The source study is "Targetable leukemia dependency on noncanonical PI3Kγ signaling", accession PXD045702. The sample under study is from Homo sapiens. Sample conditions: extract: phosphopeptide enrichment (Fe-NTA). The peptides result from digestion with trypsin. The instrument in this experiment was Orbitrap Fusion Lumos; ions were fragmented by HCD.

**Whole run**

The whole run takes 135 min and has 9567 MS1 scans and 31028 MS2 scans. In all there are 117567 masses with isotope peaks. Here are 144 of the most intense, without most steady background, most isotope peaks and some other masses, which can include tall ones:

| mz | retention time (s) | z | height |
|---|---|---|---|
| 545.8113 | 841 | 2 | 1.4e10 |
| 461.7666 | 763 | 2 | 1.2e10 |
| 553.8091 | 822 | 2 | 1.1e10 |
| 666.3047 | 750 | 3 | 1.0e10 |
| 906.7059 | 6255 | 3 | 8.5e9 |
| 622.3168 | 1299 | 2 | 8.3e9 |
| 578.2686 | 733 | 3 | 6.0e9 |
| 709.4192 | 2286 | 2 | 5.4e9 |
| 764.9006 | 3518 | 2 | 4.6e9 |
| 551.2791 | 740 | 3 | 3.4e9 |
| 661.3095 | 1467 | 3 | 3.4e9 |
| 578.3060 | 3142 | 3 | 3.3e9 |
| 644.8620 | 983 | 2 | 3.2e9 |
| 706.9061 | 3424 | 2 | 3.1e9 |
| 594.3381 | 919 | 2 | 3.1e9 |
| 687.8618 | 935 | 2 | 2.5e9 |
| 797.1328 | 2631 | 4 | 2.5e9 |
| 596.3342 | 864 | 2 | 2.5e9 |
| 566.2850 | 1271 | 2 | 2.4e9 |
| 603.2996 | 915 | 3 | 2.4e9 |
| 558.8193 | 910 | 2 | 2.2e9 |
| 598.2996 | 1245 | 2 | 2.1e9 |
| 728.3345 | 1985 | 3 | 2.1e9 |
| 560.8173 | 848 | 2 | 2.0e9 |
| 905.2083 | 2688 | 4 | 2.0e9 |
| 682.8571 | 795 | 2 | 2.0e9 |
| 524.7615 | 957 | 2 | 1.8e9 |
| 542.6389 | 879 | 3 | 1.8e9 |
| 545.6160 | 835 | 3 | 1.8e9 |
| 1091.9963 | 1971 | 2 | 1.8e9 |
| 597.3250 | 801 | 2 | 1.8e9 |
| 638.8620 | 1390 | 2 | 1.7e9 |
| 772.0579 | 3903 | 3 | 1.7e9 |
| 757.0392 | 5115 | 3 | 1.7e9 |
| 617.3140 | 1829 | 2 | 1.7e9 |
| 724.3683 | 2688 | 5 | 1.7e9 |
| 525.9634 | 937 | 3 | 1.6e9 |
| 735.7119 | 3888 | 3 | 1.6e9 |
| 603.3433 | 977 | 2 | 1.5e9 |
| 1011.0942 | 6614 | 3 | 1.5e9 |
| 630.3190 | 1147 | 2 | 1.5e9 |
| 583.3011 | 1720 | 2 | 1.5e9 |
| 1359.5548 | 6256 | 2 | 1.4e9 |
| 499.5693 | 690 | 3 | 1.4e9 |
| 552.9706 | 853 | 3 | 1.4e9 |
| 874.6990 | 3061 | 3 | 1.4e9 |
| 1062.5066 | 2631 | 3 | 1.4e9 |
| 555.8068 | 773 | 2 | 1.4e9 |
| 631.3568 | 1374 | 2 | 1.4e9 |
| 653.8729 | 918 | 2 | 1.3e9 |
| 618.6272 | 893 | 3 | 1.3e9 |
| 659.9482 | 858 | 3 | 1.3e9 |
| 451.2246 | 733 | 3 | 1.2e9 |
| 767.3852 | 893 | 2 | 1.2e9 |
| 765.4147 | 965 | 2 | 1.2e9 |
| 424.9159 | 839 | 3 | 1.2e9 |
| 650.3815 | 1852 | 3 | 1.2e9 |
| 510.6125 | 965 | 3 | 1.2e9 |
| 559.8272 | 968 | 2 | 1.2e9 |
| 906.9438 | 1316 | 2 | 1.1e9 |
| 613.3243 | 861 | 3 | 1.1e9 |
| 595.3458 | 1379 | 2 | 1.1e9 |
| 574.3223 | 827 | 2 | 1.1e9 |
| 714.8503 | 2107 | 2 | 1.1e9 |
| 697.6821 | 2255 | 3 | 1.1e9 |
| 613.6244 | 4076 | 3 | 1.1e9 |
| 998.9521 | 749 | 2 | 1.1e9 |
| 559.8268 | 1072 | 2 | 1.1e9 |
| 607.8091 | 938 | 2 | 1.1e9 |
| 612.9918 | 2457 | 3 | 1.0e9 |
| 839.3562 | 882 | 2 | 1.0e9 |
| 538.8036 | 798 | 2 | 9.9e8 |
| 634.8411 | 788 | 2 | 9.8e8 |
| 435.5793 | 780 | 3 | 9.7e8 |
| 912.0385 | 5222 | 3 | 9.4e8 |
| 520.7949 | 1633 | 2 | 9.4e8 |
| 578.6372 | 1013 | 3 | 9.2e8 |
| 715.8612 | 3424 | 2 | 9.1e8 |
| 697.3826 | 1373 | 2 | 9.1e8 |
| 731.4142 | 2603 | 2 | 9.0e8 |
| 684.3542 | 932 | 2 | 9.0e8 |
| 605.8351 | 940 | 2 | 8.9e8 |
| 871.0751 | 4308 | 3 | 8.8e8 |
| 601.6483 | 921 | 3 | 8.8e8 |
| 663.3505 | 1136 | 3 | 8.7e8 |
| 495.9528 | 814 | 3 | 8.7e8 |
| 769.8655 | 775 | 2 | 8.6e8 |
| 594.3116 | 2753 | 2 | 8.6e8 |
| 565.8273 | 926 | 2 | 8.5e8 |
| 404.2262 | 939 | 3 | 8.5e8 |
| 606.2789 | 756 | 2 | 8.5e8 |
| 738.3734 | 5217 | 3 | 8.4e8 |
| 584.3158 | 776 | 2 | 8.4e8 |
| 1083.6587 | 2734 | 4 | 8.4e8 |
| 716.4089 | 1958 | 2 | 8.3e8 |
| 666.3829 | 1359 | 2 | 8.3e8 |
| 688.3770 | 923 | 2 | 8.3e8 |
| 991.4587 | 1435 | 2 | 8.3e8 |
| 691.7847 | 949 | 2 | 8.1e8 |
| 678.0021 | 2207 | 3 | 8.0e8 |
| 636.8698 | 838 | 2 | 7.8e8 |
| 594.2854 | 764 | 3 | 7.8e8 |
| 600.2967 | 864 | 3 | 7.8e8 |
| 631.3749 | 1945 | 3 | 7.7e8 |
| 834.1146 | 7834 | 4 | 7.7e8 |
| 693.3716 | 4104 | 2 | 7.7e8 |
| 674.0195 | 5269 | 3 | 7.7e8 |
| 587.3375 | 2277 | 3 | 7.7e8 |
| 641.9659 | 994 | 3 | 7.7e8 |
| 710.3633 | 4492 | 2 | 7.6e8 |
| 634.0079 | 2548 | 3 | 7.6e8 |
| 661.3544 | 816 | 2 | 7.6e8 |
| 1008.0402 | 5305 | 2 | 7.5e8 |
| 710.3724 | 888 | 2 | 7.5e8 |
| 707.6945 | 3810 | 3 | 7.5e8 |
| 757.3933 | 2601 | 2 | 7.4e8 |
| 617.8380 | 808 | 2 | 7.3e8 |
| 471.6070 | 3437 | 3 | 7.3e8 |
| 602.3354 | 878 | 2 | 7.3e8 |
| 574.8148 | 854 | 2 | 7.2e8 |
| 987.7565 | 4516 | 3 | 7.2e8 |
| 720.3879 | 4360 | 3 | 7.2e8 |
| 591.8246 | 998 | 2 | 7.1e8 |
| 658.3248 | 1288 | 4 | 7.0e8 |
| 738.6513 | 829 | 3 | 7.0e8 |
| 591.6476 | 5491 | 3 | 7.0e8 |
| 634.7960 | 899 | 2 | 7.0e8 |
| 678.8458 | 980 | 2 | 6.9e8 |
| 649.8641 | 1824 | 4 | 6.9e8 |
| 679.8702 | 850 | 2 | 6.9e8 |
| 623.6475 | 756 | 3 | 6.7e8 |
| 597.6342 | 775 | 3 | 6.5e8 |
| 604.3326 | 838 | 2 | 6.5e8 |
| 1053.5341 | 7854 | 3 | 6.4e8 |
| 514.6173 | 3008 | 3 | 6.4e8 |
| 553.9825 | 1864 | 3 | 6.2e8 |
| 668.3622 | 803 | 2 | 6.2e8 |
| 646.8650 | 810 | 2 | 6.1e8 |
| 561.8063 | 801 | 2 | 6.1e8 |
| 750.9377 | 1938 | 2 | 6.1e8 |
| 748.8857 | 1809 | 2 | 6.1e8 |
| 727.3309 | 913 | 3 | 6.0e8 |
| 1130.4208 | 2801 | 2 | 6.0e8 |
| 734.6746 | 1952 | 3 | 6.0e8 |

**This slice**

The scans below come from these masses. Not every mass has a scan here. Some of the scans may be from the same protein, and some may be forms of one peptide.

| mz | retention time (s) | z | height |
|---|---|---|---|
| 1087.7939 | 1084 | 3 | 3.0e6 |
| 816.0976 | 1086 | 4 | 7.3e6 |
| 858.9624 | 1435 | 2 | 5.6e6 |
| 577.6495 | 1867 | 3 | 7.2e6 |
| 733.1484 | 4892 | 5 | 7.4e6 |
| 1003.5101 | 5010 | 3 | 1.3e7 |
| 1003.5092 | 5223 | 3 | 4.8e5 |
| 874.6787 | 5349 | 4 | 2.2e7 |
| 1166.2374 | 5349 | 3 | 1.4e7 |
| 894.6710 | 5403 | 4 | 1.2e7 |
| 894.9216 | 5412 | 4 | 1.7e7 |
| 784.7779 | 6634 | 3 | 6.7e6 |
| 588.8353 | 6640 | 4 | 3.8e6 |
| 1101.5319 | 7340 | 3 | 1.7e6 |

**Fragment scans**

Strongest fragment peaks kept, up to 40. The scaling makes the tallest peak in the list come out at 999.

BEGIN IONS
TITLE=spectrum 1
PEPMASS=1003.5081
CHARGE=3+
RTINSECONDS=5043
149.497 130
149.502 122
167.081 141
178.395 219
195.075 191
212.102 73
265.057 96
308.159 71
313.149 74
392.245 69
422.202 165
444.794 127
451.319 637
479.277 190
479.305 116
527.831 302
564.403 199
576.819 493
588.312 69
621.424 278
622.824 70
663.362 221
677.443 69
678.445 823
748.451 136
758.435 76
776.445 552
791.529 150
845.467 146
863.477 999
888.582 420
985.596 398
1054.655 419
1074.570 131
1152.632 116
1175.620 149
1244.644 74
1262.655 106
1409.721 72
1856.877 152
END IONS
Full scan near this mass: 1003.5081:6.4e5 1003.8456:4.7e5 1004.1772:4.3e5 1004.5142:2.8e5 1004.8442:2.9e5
Proposed sequence: (+304.21)-SSPSISPNTSFTSDGSPS(+79.97)PLGGIK(+304.21) - 0.99
Source protein: 5'-3' exoribonuclease 2 (XRN2, Q9H0D6)
Labelled peaks: y1 (451.319), y2 (564.403), y3 (621.424), y4 (678.445), y5 (791.529), y6 (888.582), y6++ (444.794), y8 (1152.632), y8++ (576.819), b1 (392.245), b2 (479.277), b4 (663.362), b5 (776.445), b6 (863.477), b8 (1074.570), b9 (1175.620), b10 (1262.655), b11 (1409.721), b16 (1856.877), y7-H3PO4++ (479.305), y8-H3PO4 (1054.655), y8-H3PO4++ (527.831), b5-H2O (758.435), b6-H2O (845.467), b10-H2O (1244.644), a5 (748.451), PN internal (212.102), PS(+79.97) internal (265.057), PNT internal (313.149)

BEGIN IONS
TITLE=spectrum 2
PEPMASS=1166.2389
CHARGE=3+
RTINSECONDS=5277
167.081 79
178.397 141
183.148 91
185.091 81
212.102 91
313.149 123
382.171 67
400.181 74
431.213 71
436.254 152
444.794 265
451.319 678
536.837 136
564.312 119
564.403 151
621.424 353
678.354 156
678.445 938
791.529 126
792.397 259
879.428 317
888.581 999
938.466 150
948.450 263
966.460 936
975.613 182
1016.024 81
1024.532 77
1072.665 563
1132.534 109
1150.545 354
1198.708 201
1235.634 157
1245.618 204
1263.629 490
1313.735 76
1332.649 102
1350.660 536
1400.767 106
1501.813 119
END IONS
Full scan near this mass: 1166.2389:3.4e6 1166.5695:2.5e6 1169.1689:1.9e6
Proposed sequence: (+304.21)-MQNNSSPSISPNTSFTSDGS(+79.97)PSPLGGIK(+304.21) with an M+1 precursor - 0.98
Source protein: 5'-3' exoribonuclease 2 (XRN2, Q9H0D6)
Labelled peaks: y1 (451.319), y2 (564.403), y3 (621.424), y4 (678.445), y5 (791.529), y6 (888.581), y6++ (444.794), y7 (975.613), y8 (1072.665), y8++ (536.837), b1 (436.254), b2 (564.312), b3 (678.354), b4 (792.397), b5 (879.428), b6 (966.460), b8 (1150.545), b9 (1263.629), b10 (1350.660), y10-H3PO4 (1198.708), y11-H3PO4 (1313.735), y12-H3PO4 (1400.767), y13-H3PO4 (1501.813), y18-H3PO4++ (1024.532), b6-H2O (948.450), b8-H2O (1132.534), b9-H2O (1245.618), b10-H2O (1332.649), a6 (938.466), a9 (1235.634), SP-H2O internal (167.081), SP internal (185.091), PN internal (212.102), PNT internal (313.149), SPNT internal (400.181)

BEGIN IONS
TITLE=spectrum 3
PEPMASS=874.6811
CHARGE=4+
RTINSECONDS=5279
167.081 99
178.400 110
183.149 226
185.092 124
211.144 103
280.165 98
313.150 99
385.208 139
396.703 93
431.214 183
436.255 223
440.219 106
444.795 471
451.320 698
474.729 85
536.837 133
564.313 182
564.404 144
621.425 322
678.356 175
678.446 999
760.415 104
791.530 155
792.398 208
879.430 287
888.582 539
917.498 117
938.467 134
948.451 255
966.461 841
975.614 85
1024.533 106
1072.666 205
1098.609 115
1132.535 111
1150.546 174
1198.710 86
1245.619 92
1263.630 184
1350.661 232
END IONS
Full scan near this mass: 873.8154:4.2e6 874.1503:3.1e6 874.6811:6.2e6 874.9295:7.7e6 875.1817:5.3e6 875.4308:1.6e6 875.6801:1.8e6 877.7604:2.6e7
Against scan 1, this peptide measures about 487.19 Da heavier. Recurring here: that scan's y1, y2, y3, y4, y5, y6 and y6++. Shifted by that mass: that scan's b1 to 879.430 (b5 here), b2 to 966.461 (b6 here), b4 to 1150.546 (b8 here), b5 to 1263.630 (b9 here), b6 to 1350.661 (b10 here).
Proposed sequence: (+304.21)-MQNNSSPSISPNTSFTSDGS(+79.97)PSPLGGIK(+304.21) - 0.75 / (+304.21)-MQNNSSPSISPNTS(+79.97)FTSDGSPSPLGGIK(+304.21) - 0.10 / (+304.21)-MQNNSSPSISPNTSFTS(+79.97)DGSPSPLGGIK(+304.21) - 0.05
Source protein: 5'-3' exoribonuclease 2 (XRN2, Q9H0D6)
Labelled peaks for the first candidate: y1 (451.320), y2 (564.404), y3 (621.425), y4 (678.446), y5 (791.530), y6 (888.582), y6++ (444.795), y7 (975.614), y8 (1072.666), y8++ (536.837), b1 (436.255), b2 (564.313), b3 (678.356), b4 (792.398), b5 (879.430), b6 (966.461), b8 (1150.546), b9 (1263.630), b10 (1350.661), y10-H3PO4 (1198.710), y18-H3PO4++ (1024.533), b6-H2O (948.451), b8-H2O (1132.535), b9-H2O (1245.619), a6 (938.467), SP-H2O internal (167.081), PL-CO internal (183.149), SP internal (185.092), PL internal (211.144), PNT internal (313.150), SPSI internal (385.208)

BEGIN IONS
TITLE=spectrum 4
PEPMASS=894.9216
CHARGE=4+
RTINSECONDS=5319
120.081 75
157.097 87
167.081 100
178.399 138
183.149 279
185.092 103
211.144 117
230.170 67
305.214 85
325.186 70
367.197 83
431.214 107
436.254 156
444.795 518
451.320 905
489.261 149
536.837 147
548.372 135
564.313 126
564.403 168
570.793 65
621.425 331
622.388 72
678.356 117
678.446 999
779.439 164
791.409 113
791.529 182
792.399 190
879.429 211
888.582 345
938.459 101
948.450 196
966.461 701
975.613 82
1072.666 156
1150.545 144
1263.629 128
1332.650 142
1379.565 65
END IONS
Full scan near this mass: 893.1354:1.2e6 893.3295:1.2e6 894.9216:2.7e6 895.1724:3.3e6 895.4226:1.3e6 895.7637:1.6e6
Proposed sequence: (+304.21)-MQNNSSPSIS(+79.97)PNTSFTSDGS(+79.97)PSPLGGIK(+304.21) with an M+1 precursor - 0.35 / (+304.21)-MQNNSSPSIS(+79.97)PNTS(+79.97)FTSDGSPSPLGGIK(+304.21) with an M+1 precursor - 0.15 / (+304.21)-MQNNSSPSIS(+79.97)PNTSFTS(+79.97)DGSPSPLGGIK(+304.21) with an M+1 precursor - 0.10 / (+304.21)-MQNNSSPSISPNTS(+79.97)FTSDGS(+79.97)PSPLGGIK(+304.21) with an M+1 precursor - 0.05 / another sequence or form - 0.35
Source protein: 5'-3' exoribonuclease 2 (XRN2, Q9H0D6), if the peptide is right
Labelled peaks for the first candidate: y1 (451.320), y2 (564.403), y3 (621.425), y4 (678.446), y5 (791.529), y6 (888.582), y6++ (444.795), y7 (975.613), y8 (1072.666), y8++ (536.837), b1 (436.254), b2 (564.313), b3 (678.356), b4 (792.399), b5 (879.429), b6 (966.461), b8 (1150.545), b9 (1263.629), b6-H2O (948.450), b10-H3PO4 (1332.650), SP-CO internal (157.097), SP-H2O internal (167.081), PL-CO internal (183.149), SP internal (185.092), PL internal (211.144), PLGG internal (325.186), immonium F (120.081), whole tag (305.214)

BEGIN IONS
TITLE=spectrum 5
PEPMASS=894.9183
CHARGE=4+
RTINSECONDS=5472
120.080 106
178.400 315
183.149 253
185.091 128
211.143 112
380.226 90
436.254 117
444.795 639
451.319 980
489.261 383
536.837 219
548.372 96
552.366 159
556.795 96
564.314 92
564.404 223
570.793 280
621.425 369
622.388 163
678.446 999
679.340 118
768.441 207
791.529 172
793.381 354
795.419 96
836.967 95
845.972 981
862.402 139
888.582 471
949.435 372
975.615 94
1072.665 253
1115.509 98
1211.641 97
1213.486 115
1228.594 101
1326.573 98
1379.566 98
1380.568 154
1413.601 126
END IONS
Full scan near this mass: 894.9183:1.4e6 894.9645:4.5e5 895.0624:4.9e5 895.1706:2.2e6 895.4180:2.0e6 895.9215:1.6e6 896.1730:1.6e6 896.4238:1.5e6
Against scan 1, this peptide measures about 568.14 Da heavier. The peaks in common include scan 1's y1, y2, y3, y4, y5, y6 and y6++.
Proposed sequence: (+304.21)-MQN(+0.98)NS(+79.97)SPSISPNTSFTSDGS(+79.97)PSPLGGIK(+304.21) - 0.80 / (+304.21)-MQNN(+0.98)S(+79.97)SPSISPNTSFTSDGS(+79.97)PSPLGGIK(+304.21) - 0.05
Source protein: 5'-3' exoribonuclease 2 (XRN2, Q9H0D6)
Labelled peaks for the first candidate: y1 (451.319), y2 (564.404), y3 (621.425), y4 (678.446), y5 (791.529), y6 (888.582), y6++ (444.795), y7 (975.615), y8 (1072.665), y8++ (536.837), b1 (436.254), b2 (564.314), b3 (679.340), b4 (793.381), b5-H3PO4 (862.402), b6-H3PO4 (949.435), b8-H2O (1213.486), b9-H2O (1326.573), b10-H2O (1413.601), PL-CO internal (183.149), SP internal (185.091), PL internal (211.143), immonium F (120.080)

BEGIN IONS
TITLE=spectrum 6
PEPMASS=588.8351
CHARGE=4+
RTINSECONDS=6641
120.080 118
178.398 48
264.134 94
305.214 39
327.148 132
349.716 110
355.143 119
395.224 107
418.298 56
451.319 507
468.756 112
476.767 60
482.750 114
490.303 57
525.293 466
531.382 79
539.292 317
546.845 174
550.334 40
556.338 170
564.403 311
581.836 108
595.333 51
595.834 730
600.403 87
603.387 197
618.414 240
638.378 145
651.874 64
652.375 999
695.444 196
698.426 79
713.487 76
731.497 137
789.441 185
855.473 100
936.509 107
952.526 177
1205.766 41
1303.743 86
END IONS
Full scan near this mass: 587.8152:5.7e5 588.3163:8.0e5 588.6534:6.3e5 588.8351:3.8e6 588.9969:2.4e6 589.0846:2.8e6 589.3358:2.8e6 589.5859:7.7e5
Proposed sequence: (+304.21)-RPAS(+79.97)PALLLPPC(+57.02)MLK(+304.21) - 0.99
Source protein: Transcription factor IIIB 50 kDa subunit (BRF2, Q9HAW0)
Labelled peaks: y1 (451.319), y2 (564.403), y3 (695.444), y4 (855.473), y5 (952.526), y5++ (476.767), y6++ (525.293), y7++ (581.836), y8++ (638.378), b6++ (482.750), b7++ (539.292), b8++ (595.834), b9 (1303.743), b9++ (652.375), b4-H3PO4 (698.426), b4-H3PO4++ (349.716), b7-H3PO4++ (490.303), b8-H3PO4++ (546.845), b9-H3PO4 (1205.766), b9-H3PO4++ (603.387), PPC(+57.02) internal (355.143), whole tag (305.214)

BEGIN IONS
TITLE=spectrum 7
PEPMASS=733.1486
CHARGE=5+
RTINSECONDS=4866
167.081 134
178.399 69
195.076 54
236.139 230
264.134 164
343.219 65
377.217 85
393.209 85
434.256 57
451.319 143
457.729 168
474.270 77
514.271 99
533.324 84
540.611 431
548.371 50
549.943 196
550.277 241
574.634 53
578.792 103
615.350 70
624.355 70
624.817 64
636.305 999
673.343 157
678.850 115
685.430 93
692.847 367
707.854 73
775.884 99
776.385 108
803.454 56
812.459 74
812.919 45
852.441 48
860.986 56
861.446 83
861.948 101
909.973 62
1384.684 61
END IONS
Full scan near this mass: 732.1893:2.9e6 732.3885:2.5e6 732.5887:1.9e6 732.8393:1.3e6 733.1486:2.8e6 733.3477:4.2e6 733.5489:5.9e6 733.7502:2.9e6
Proposed sequence: (+304.21)-EVHDELEDLPS(+79.97)PPPPLS(+79.97)PPPTTS(+79.97)PHK(+304.21) - 0.90
Source protein: Gephyrin (GPHN, Q9NQX3)
Labelled peaks: y1 (451.319), y3 (685.430), y3++ (343.219), y8++ (624.817), y9++ (673.343), b1 (434.256), b2 (533.324), b4++ (393.209), b5++ (457.729), b6++ (514.271), b7++ (578.792), b8++ (636.305), b9 (1384.684), b9++ (692.847), y9-H3PO4++ (624.355), y10-H3PO4++ (707.854), y12-H3PO4++ (812.919), y13-H3PO4++ (861.446), y14-H3PO4++ (909.973), b11-H3PO4++ (775.884), b11-H3PO4++ 13C (776.385), y13-H3PO4++ 13C (861.948)

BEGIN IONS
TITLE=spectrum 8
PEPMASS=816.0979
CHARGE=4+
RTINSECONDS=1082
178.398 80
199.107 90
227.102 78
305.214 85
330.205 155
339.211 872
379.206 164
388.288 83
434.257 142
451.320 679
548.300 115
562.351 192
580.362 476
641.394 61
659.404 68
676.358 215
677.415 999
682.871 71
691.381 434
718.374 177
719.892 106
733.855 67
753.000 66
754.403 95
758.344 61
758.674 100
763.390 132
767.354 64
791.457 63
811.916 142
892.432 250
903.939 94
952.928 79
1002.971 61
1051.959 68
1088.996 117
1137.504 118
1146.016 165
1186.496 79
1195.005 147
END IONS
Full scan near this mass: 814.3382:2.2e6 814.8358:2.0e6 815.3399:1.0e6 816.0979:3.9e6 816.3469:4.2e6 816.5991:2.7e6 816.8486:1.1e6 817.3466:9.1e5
Proposed sequence: (+304.21)-ENQSEGK(+304.21)GS(+79.97)DS(+79.97)DS(+79.97)EGDNPEK(+304.21) - 0.98
Source protein: Vacuolar protein sorting-associated protein 4A (VPS4A, Q9UN37)
Labelled peaks: y1 (451.320), y2 (580.362), y3 (677.415), y3++ (339.211), y4 (791.457), b1 (434.257), b2 (548.300), b3 (676.358), b4 (763.390), b5 (892.432), b7++ (691.381), b8++ (719.892), y2-H2O (562.351), y3-H2O (659.404), y3-H2O++ (330.205), b7-NH3++ (682.871), b9-H3PO4++ (754.403), b10-H3PO4++ (811.916), b12-H3PO4++ (952.928), PE-CO internal (199.107), PE internal (227.102), whole tag (305.214)

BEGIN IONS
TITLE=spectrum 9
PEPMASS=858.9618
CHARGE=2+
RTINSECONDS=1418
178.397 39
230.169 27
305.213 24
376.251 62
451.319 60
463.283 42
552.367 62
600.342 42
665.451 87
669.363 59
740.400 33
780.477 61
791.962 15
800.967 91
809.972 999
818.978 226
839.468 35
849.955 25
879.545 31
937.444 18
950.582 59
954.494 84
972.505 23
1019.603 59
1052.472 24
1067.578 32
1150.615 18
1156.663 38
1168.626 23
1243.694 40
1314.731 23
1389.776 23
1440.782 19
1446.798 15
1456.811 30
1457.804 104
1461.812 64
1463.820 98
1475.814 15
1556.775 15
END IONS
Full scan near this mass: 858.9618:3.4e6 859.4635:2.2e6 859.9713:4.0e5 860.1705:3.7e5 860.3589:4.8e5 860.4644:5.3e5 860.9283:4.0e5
Proposed sequence: (+304.21)-ASHS(+79.97)AVDITK(+304.21) - 0.99
Source protein: Gephyrin (GPHN, Q9NQX3)
Labelled peaks: y1 (451.319), y2 (552.367), y3 (665.451), y4 (780.477), y5 (879.545), y6 (950.582), b1 (376.251), b2 (463.283), b3 (600.342), b6 (937.444), b7 (1052.472), y7-H3PO4 (1019.603), y8-H3PO4 (1156.663), y9-H3PO4 (1243.694), b4-H3PO4 (669.363), b5-H3PO4 (740.400), b6-H3PO4 (839.468), b7-H3PO4 (954.494), b8-H3PO4 (1067.578), b9-H3PO4 (1168.626), prec-H3PO4++ (809.972), prec-H2O++ (849.955), whole tag (305.213)

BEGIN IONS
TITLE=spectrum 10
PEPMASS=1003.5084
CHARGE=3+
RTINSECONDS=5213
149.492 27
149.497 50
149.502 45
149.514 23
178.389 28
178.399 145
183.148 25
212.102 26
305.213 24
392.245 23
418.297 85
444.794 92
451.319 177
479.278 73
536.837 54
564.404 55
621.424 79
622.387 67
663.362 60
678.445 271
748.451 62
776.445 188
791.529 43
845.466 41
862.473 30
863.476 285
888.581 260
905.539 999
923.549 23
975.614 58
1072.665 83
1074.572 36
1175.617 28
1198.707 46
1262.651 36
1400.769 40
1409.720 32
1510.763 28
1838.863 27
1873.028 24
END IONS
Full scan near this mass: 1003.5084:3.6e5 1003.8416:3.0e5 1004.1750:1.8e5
Same precursor as scan 1, but 3 min later. A modification may sit on another residue here, which would move the fragments between the two sites. The peaks in common include that scan's b11, y1, y2, y3, y4, y5, y6 and y6++.
Proposed sequence: (+304.21)-SSPSISPNTSFTSDGS(+79.97)PSPLGGIK(+304.21) - 0.95
Source protein: 5'-3' exoribonuclease 2 (XRN2, Q9H0D6)
Labelled peaks: y1 (451.319), y2 (564.404), y3 (621.424), y4 (678.445), y5 (791.529), y6 (888.581), y6++ (444.794), y7 (975.614), y8 (1072.665), y8++ (536.837), b1 (392.245), b2 (479.278), b4 (663.362), b5 (776.445), b6 (863.476), b8 (1074.572), b9 (1175.617), b10 (1262.651), b11 (1409.720), b12 (1510.763), y10-H3PO4 (1198.707), y12-H3PO4 (1400.769), b6-H2O (845.466), b16-H3PO4 (1838.863), a5 (748.451), PN internal (212.102), whole tag (305.213)

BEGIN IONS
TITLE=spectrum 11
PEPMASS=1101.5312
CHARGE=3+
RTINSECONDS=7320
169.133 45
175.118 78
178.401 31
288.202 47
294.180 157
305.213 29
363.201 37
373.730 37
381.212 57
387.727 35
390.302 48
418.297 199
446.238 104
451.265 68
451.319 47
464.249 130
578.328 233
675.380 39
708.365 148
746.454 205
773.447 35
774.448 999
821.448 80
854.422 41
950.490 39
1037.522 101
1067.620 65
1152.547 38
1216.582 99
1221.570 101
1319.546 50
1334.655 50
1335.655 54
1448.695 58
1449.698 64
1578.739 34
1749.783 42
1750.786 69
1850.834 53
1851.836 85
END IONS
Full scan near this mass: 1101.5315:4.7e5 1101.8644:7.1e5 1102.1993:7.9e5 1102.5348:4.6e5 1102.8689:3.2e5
Proposed sequence: (+304.21)-IC(+57.02)PVPPVSTVTGDENIS(+79.97)DSEIEQYLR - 0.99
Source protein: Transcription factor IIIB 50 kDa subunit (BRF2, Q9HAW0)
Labelled peaks: y1 (175.118), y2 (288.202), y3 (451.265), y5 (708.365), y6 (821.448), y7 (950.490), y8 (1037.522), y9 (1152.547), y10 (1319.546), b1 (418.297), b2 (578.328), b3 (675.380), b4 (774.448), b7 (1067.620), y10-H3PO4 (1221.570), y11-H3PO4 (1334.655), y12-H3PO4 (1448.695), y15-H3PO4 (1749.783), y16-H3PO4 (1850.834), a1 (390.302), a4 (746.454), PVP internal (294.180), PPVS internal (381.212), whole tag (305.213), y11-H3PO4 13C (1335.655), y12-H3PO4 13C (1449.698), y15-H3PO4 13C (1750.786), y16-H3PO4 13C (1851.836)

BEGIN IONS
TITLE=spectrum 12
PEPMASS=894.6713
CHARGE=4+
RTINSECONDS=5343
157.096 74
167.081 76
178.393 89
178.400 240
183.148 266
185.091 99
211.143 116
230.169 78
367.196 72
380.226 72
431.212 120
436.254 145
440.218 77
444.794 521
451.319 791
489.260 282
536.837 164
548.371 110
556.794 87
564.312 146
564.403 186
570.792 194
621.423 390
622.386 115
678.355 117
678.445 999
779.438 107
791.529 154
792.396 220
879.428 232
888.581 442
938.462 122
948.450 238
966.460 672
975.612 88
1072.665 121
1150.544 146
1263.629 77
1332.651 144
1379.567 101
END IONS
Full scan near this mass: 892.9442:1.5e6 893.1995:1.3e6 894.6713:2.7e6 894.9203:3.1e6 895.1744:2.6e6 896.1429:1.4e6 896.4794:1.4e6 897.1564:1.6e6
Proposed sequence: (+304.21)-MQNNSSPSIS(+79.97)PNTSFTSDGS(+79.97)PSPLGGIK(+304.21) - 0.35 / (+304.21)-MQNNSSPSIS(+79.97)PNTS(+79.97)FTSDGSPSPLGGIK(+304.21) - 0.15 / (+304.21)-MQNNSSPSIS(+79.97)PNTSFTS(+79.97)DGSPSPLGGIK(+304.21) - 0.10 / (+304.21)-MQNNSSPSIS(+79.97)PNT(+79.97)SFTSDGSPSPLGGIK(+304.21) - 0.05 / another sequence or form - 0.35
Source protein: 5'-3' exoribonuclease 2 (XRN2, Q9H0D6), if the peptide is right
Labelled peaks for the first candidate: y1 (451.319), y2 (564.403), y3 (621.423), y4 (678.445), y5 (791.529), y6 (888.581), y6++ (444.794), y7 (975.612), y8 (1072.665), y8++ (536.837), b1 (436.254), b2 (564.312), b3 (678.355), b4 (792.396), b5 (879.428), b6 (966.460), b8 (1150.544), b9 (1263.629), b6-H2O (948.450), b10-H3PO4 (1332.651), a6 (938.462), SP-CO internal (157.096), SP-H2O internal (167.081), PL-CO internal (183.148), SP internal (185.091), PL internal (211.143)

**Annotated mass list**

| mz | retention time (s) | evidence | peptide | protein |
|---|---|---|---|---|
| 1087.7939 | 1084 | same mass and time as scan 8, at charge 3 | (+304.21)-ENQSEGK(+304.21)GS(+79.97)DS(+79.97)DS(+79.97)EGDNPEK(+304.21) | VPS4A |
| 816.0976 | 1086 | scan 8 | (+304.21)-ENQSEGK(+304.21)GS(+79.97)DS(+79.97)DS(+79.97)EGDNPEK(+304.21) | VPS4A |
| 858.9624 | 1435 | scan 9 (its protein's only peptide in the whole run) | (+304.21)-ASHS(+79.97)AVDITK(+304.21) | GPHN (rests on one peptide) |
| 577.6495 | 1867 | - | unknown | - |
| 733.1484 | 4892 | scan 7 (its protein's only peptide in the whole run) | (+304.21)-EVHDELEDLPS(+79.97)PPPPLS(+79.97)PPPTTS(+79.97)PHK(+304.21) | GPHN (rests on one peptide) |
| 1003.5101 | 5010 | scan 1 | (+304.21)-SSPSISPNTSFTSDGSPS(+79.97)PLGGIK(+304.21) | XRN2 |
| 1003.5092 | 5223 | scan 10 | (+304.21)-SSPSISPNTSFTSDGS(+79.97)PSPLGGIK(+304.21) | XRN2 |
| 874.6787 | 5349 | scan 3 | (+304.21)-MQNNSSPSISPNTSFTSDGS(+79.97)PSPLGGIK(+304.21) (site uncertain) | XRN2 |
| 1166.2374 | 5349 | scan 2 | (+304.21)-MQNNSSPSISPNTSFTSDGS(+79.97)PSPLGGIK(+304.21) with an M+1 precursor | XRN2 |
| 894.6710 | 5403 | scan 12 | (+304.21)-MQNNSSPSIS(+79.97)PNTSFTSDGS(+79.97)PSPLGGIK(+304.21) (only a guess) | XRN2, if the peptide is right |
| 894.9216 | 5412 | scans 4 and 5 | (+304.21)-MQN(+0.98)NS(+79.97)SPSISPNTSFTSDGS(+79.97)PSPLGGIK(+304.21) (uncertain) | XRN2 |
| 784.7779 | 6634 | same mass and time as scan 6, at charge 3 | (+304.21)-RPAS(+79.97)PALLLPPC(+57.02)MLK(+304.21) | BRF2 |
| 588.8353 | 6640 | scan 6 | (+304.21)-RPAS(+79.97)PALLLPPC(+57.02)MLK(+304.21) | BRF2 |
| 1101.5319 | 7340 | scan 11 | (+304.21)-IC(+57.02)PVPPVSTVTGDENIS(+79.97)DSEIEQYLR | BRF2 |

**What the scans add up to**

- Scans 1, 2, 3, 5 and 10: 2 peptides of 5'-3' exoribonuclease 2 (XRN2, Q9H0D6). These scans cover residues 466-493 of its 950 residues. Scans 4 and 12 may belong here too.
- Scans 6 and 11: 2 peptides of Transcription factor IIIB 50 kDa subunit (BRF2, Q9HAW0). These scans cover residues 350-364 and 369-394 of its 419 residues.
- Scans 7 and 9: 2 peptides of Gephyrin (GPHN, Q9NQX3). These scans cover residues 178-203 and 302-311 of its 736 residues.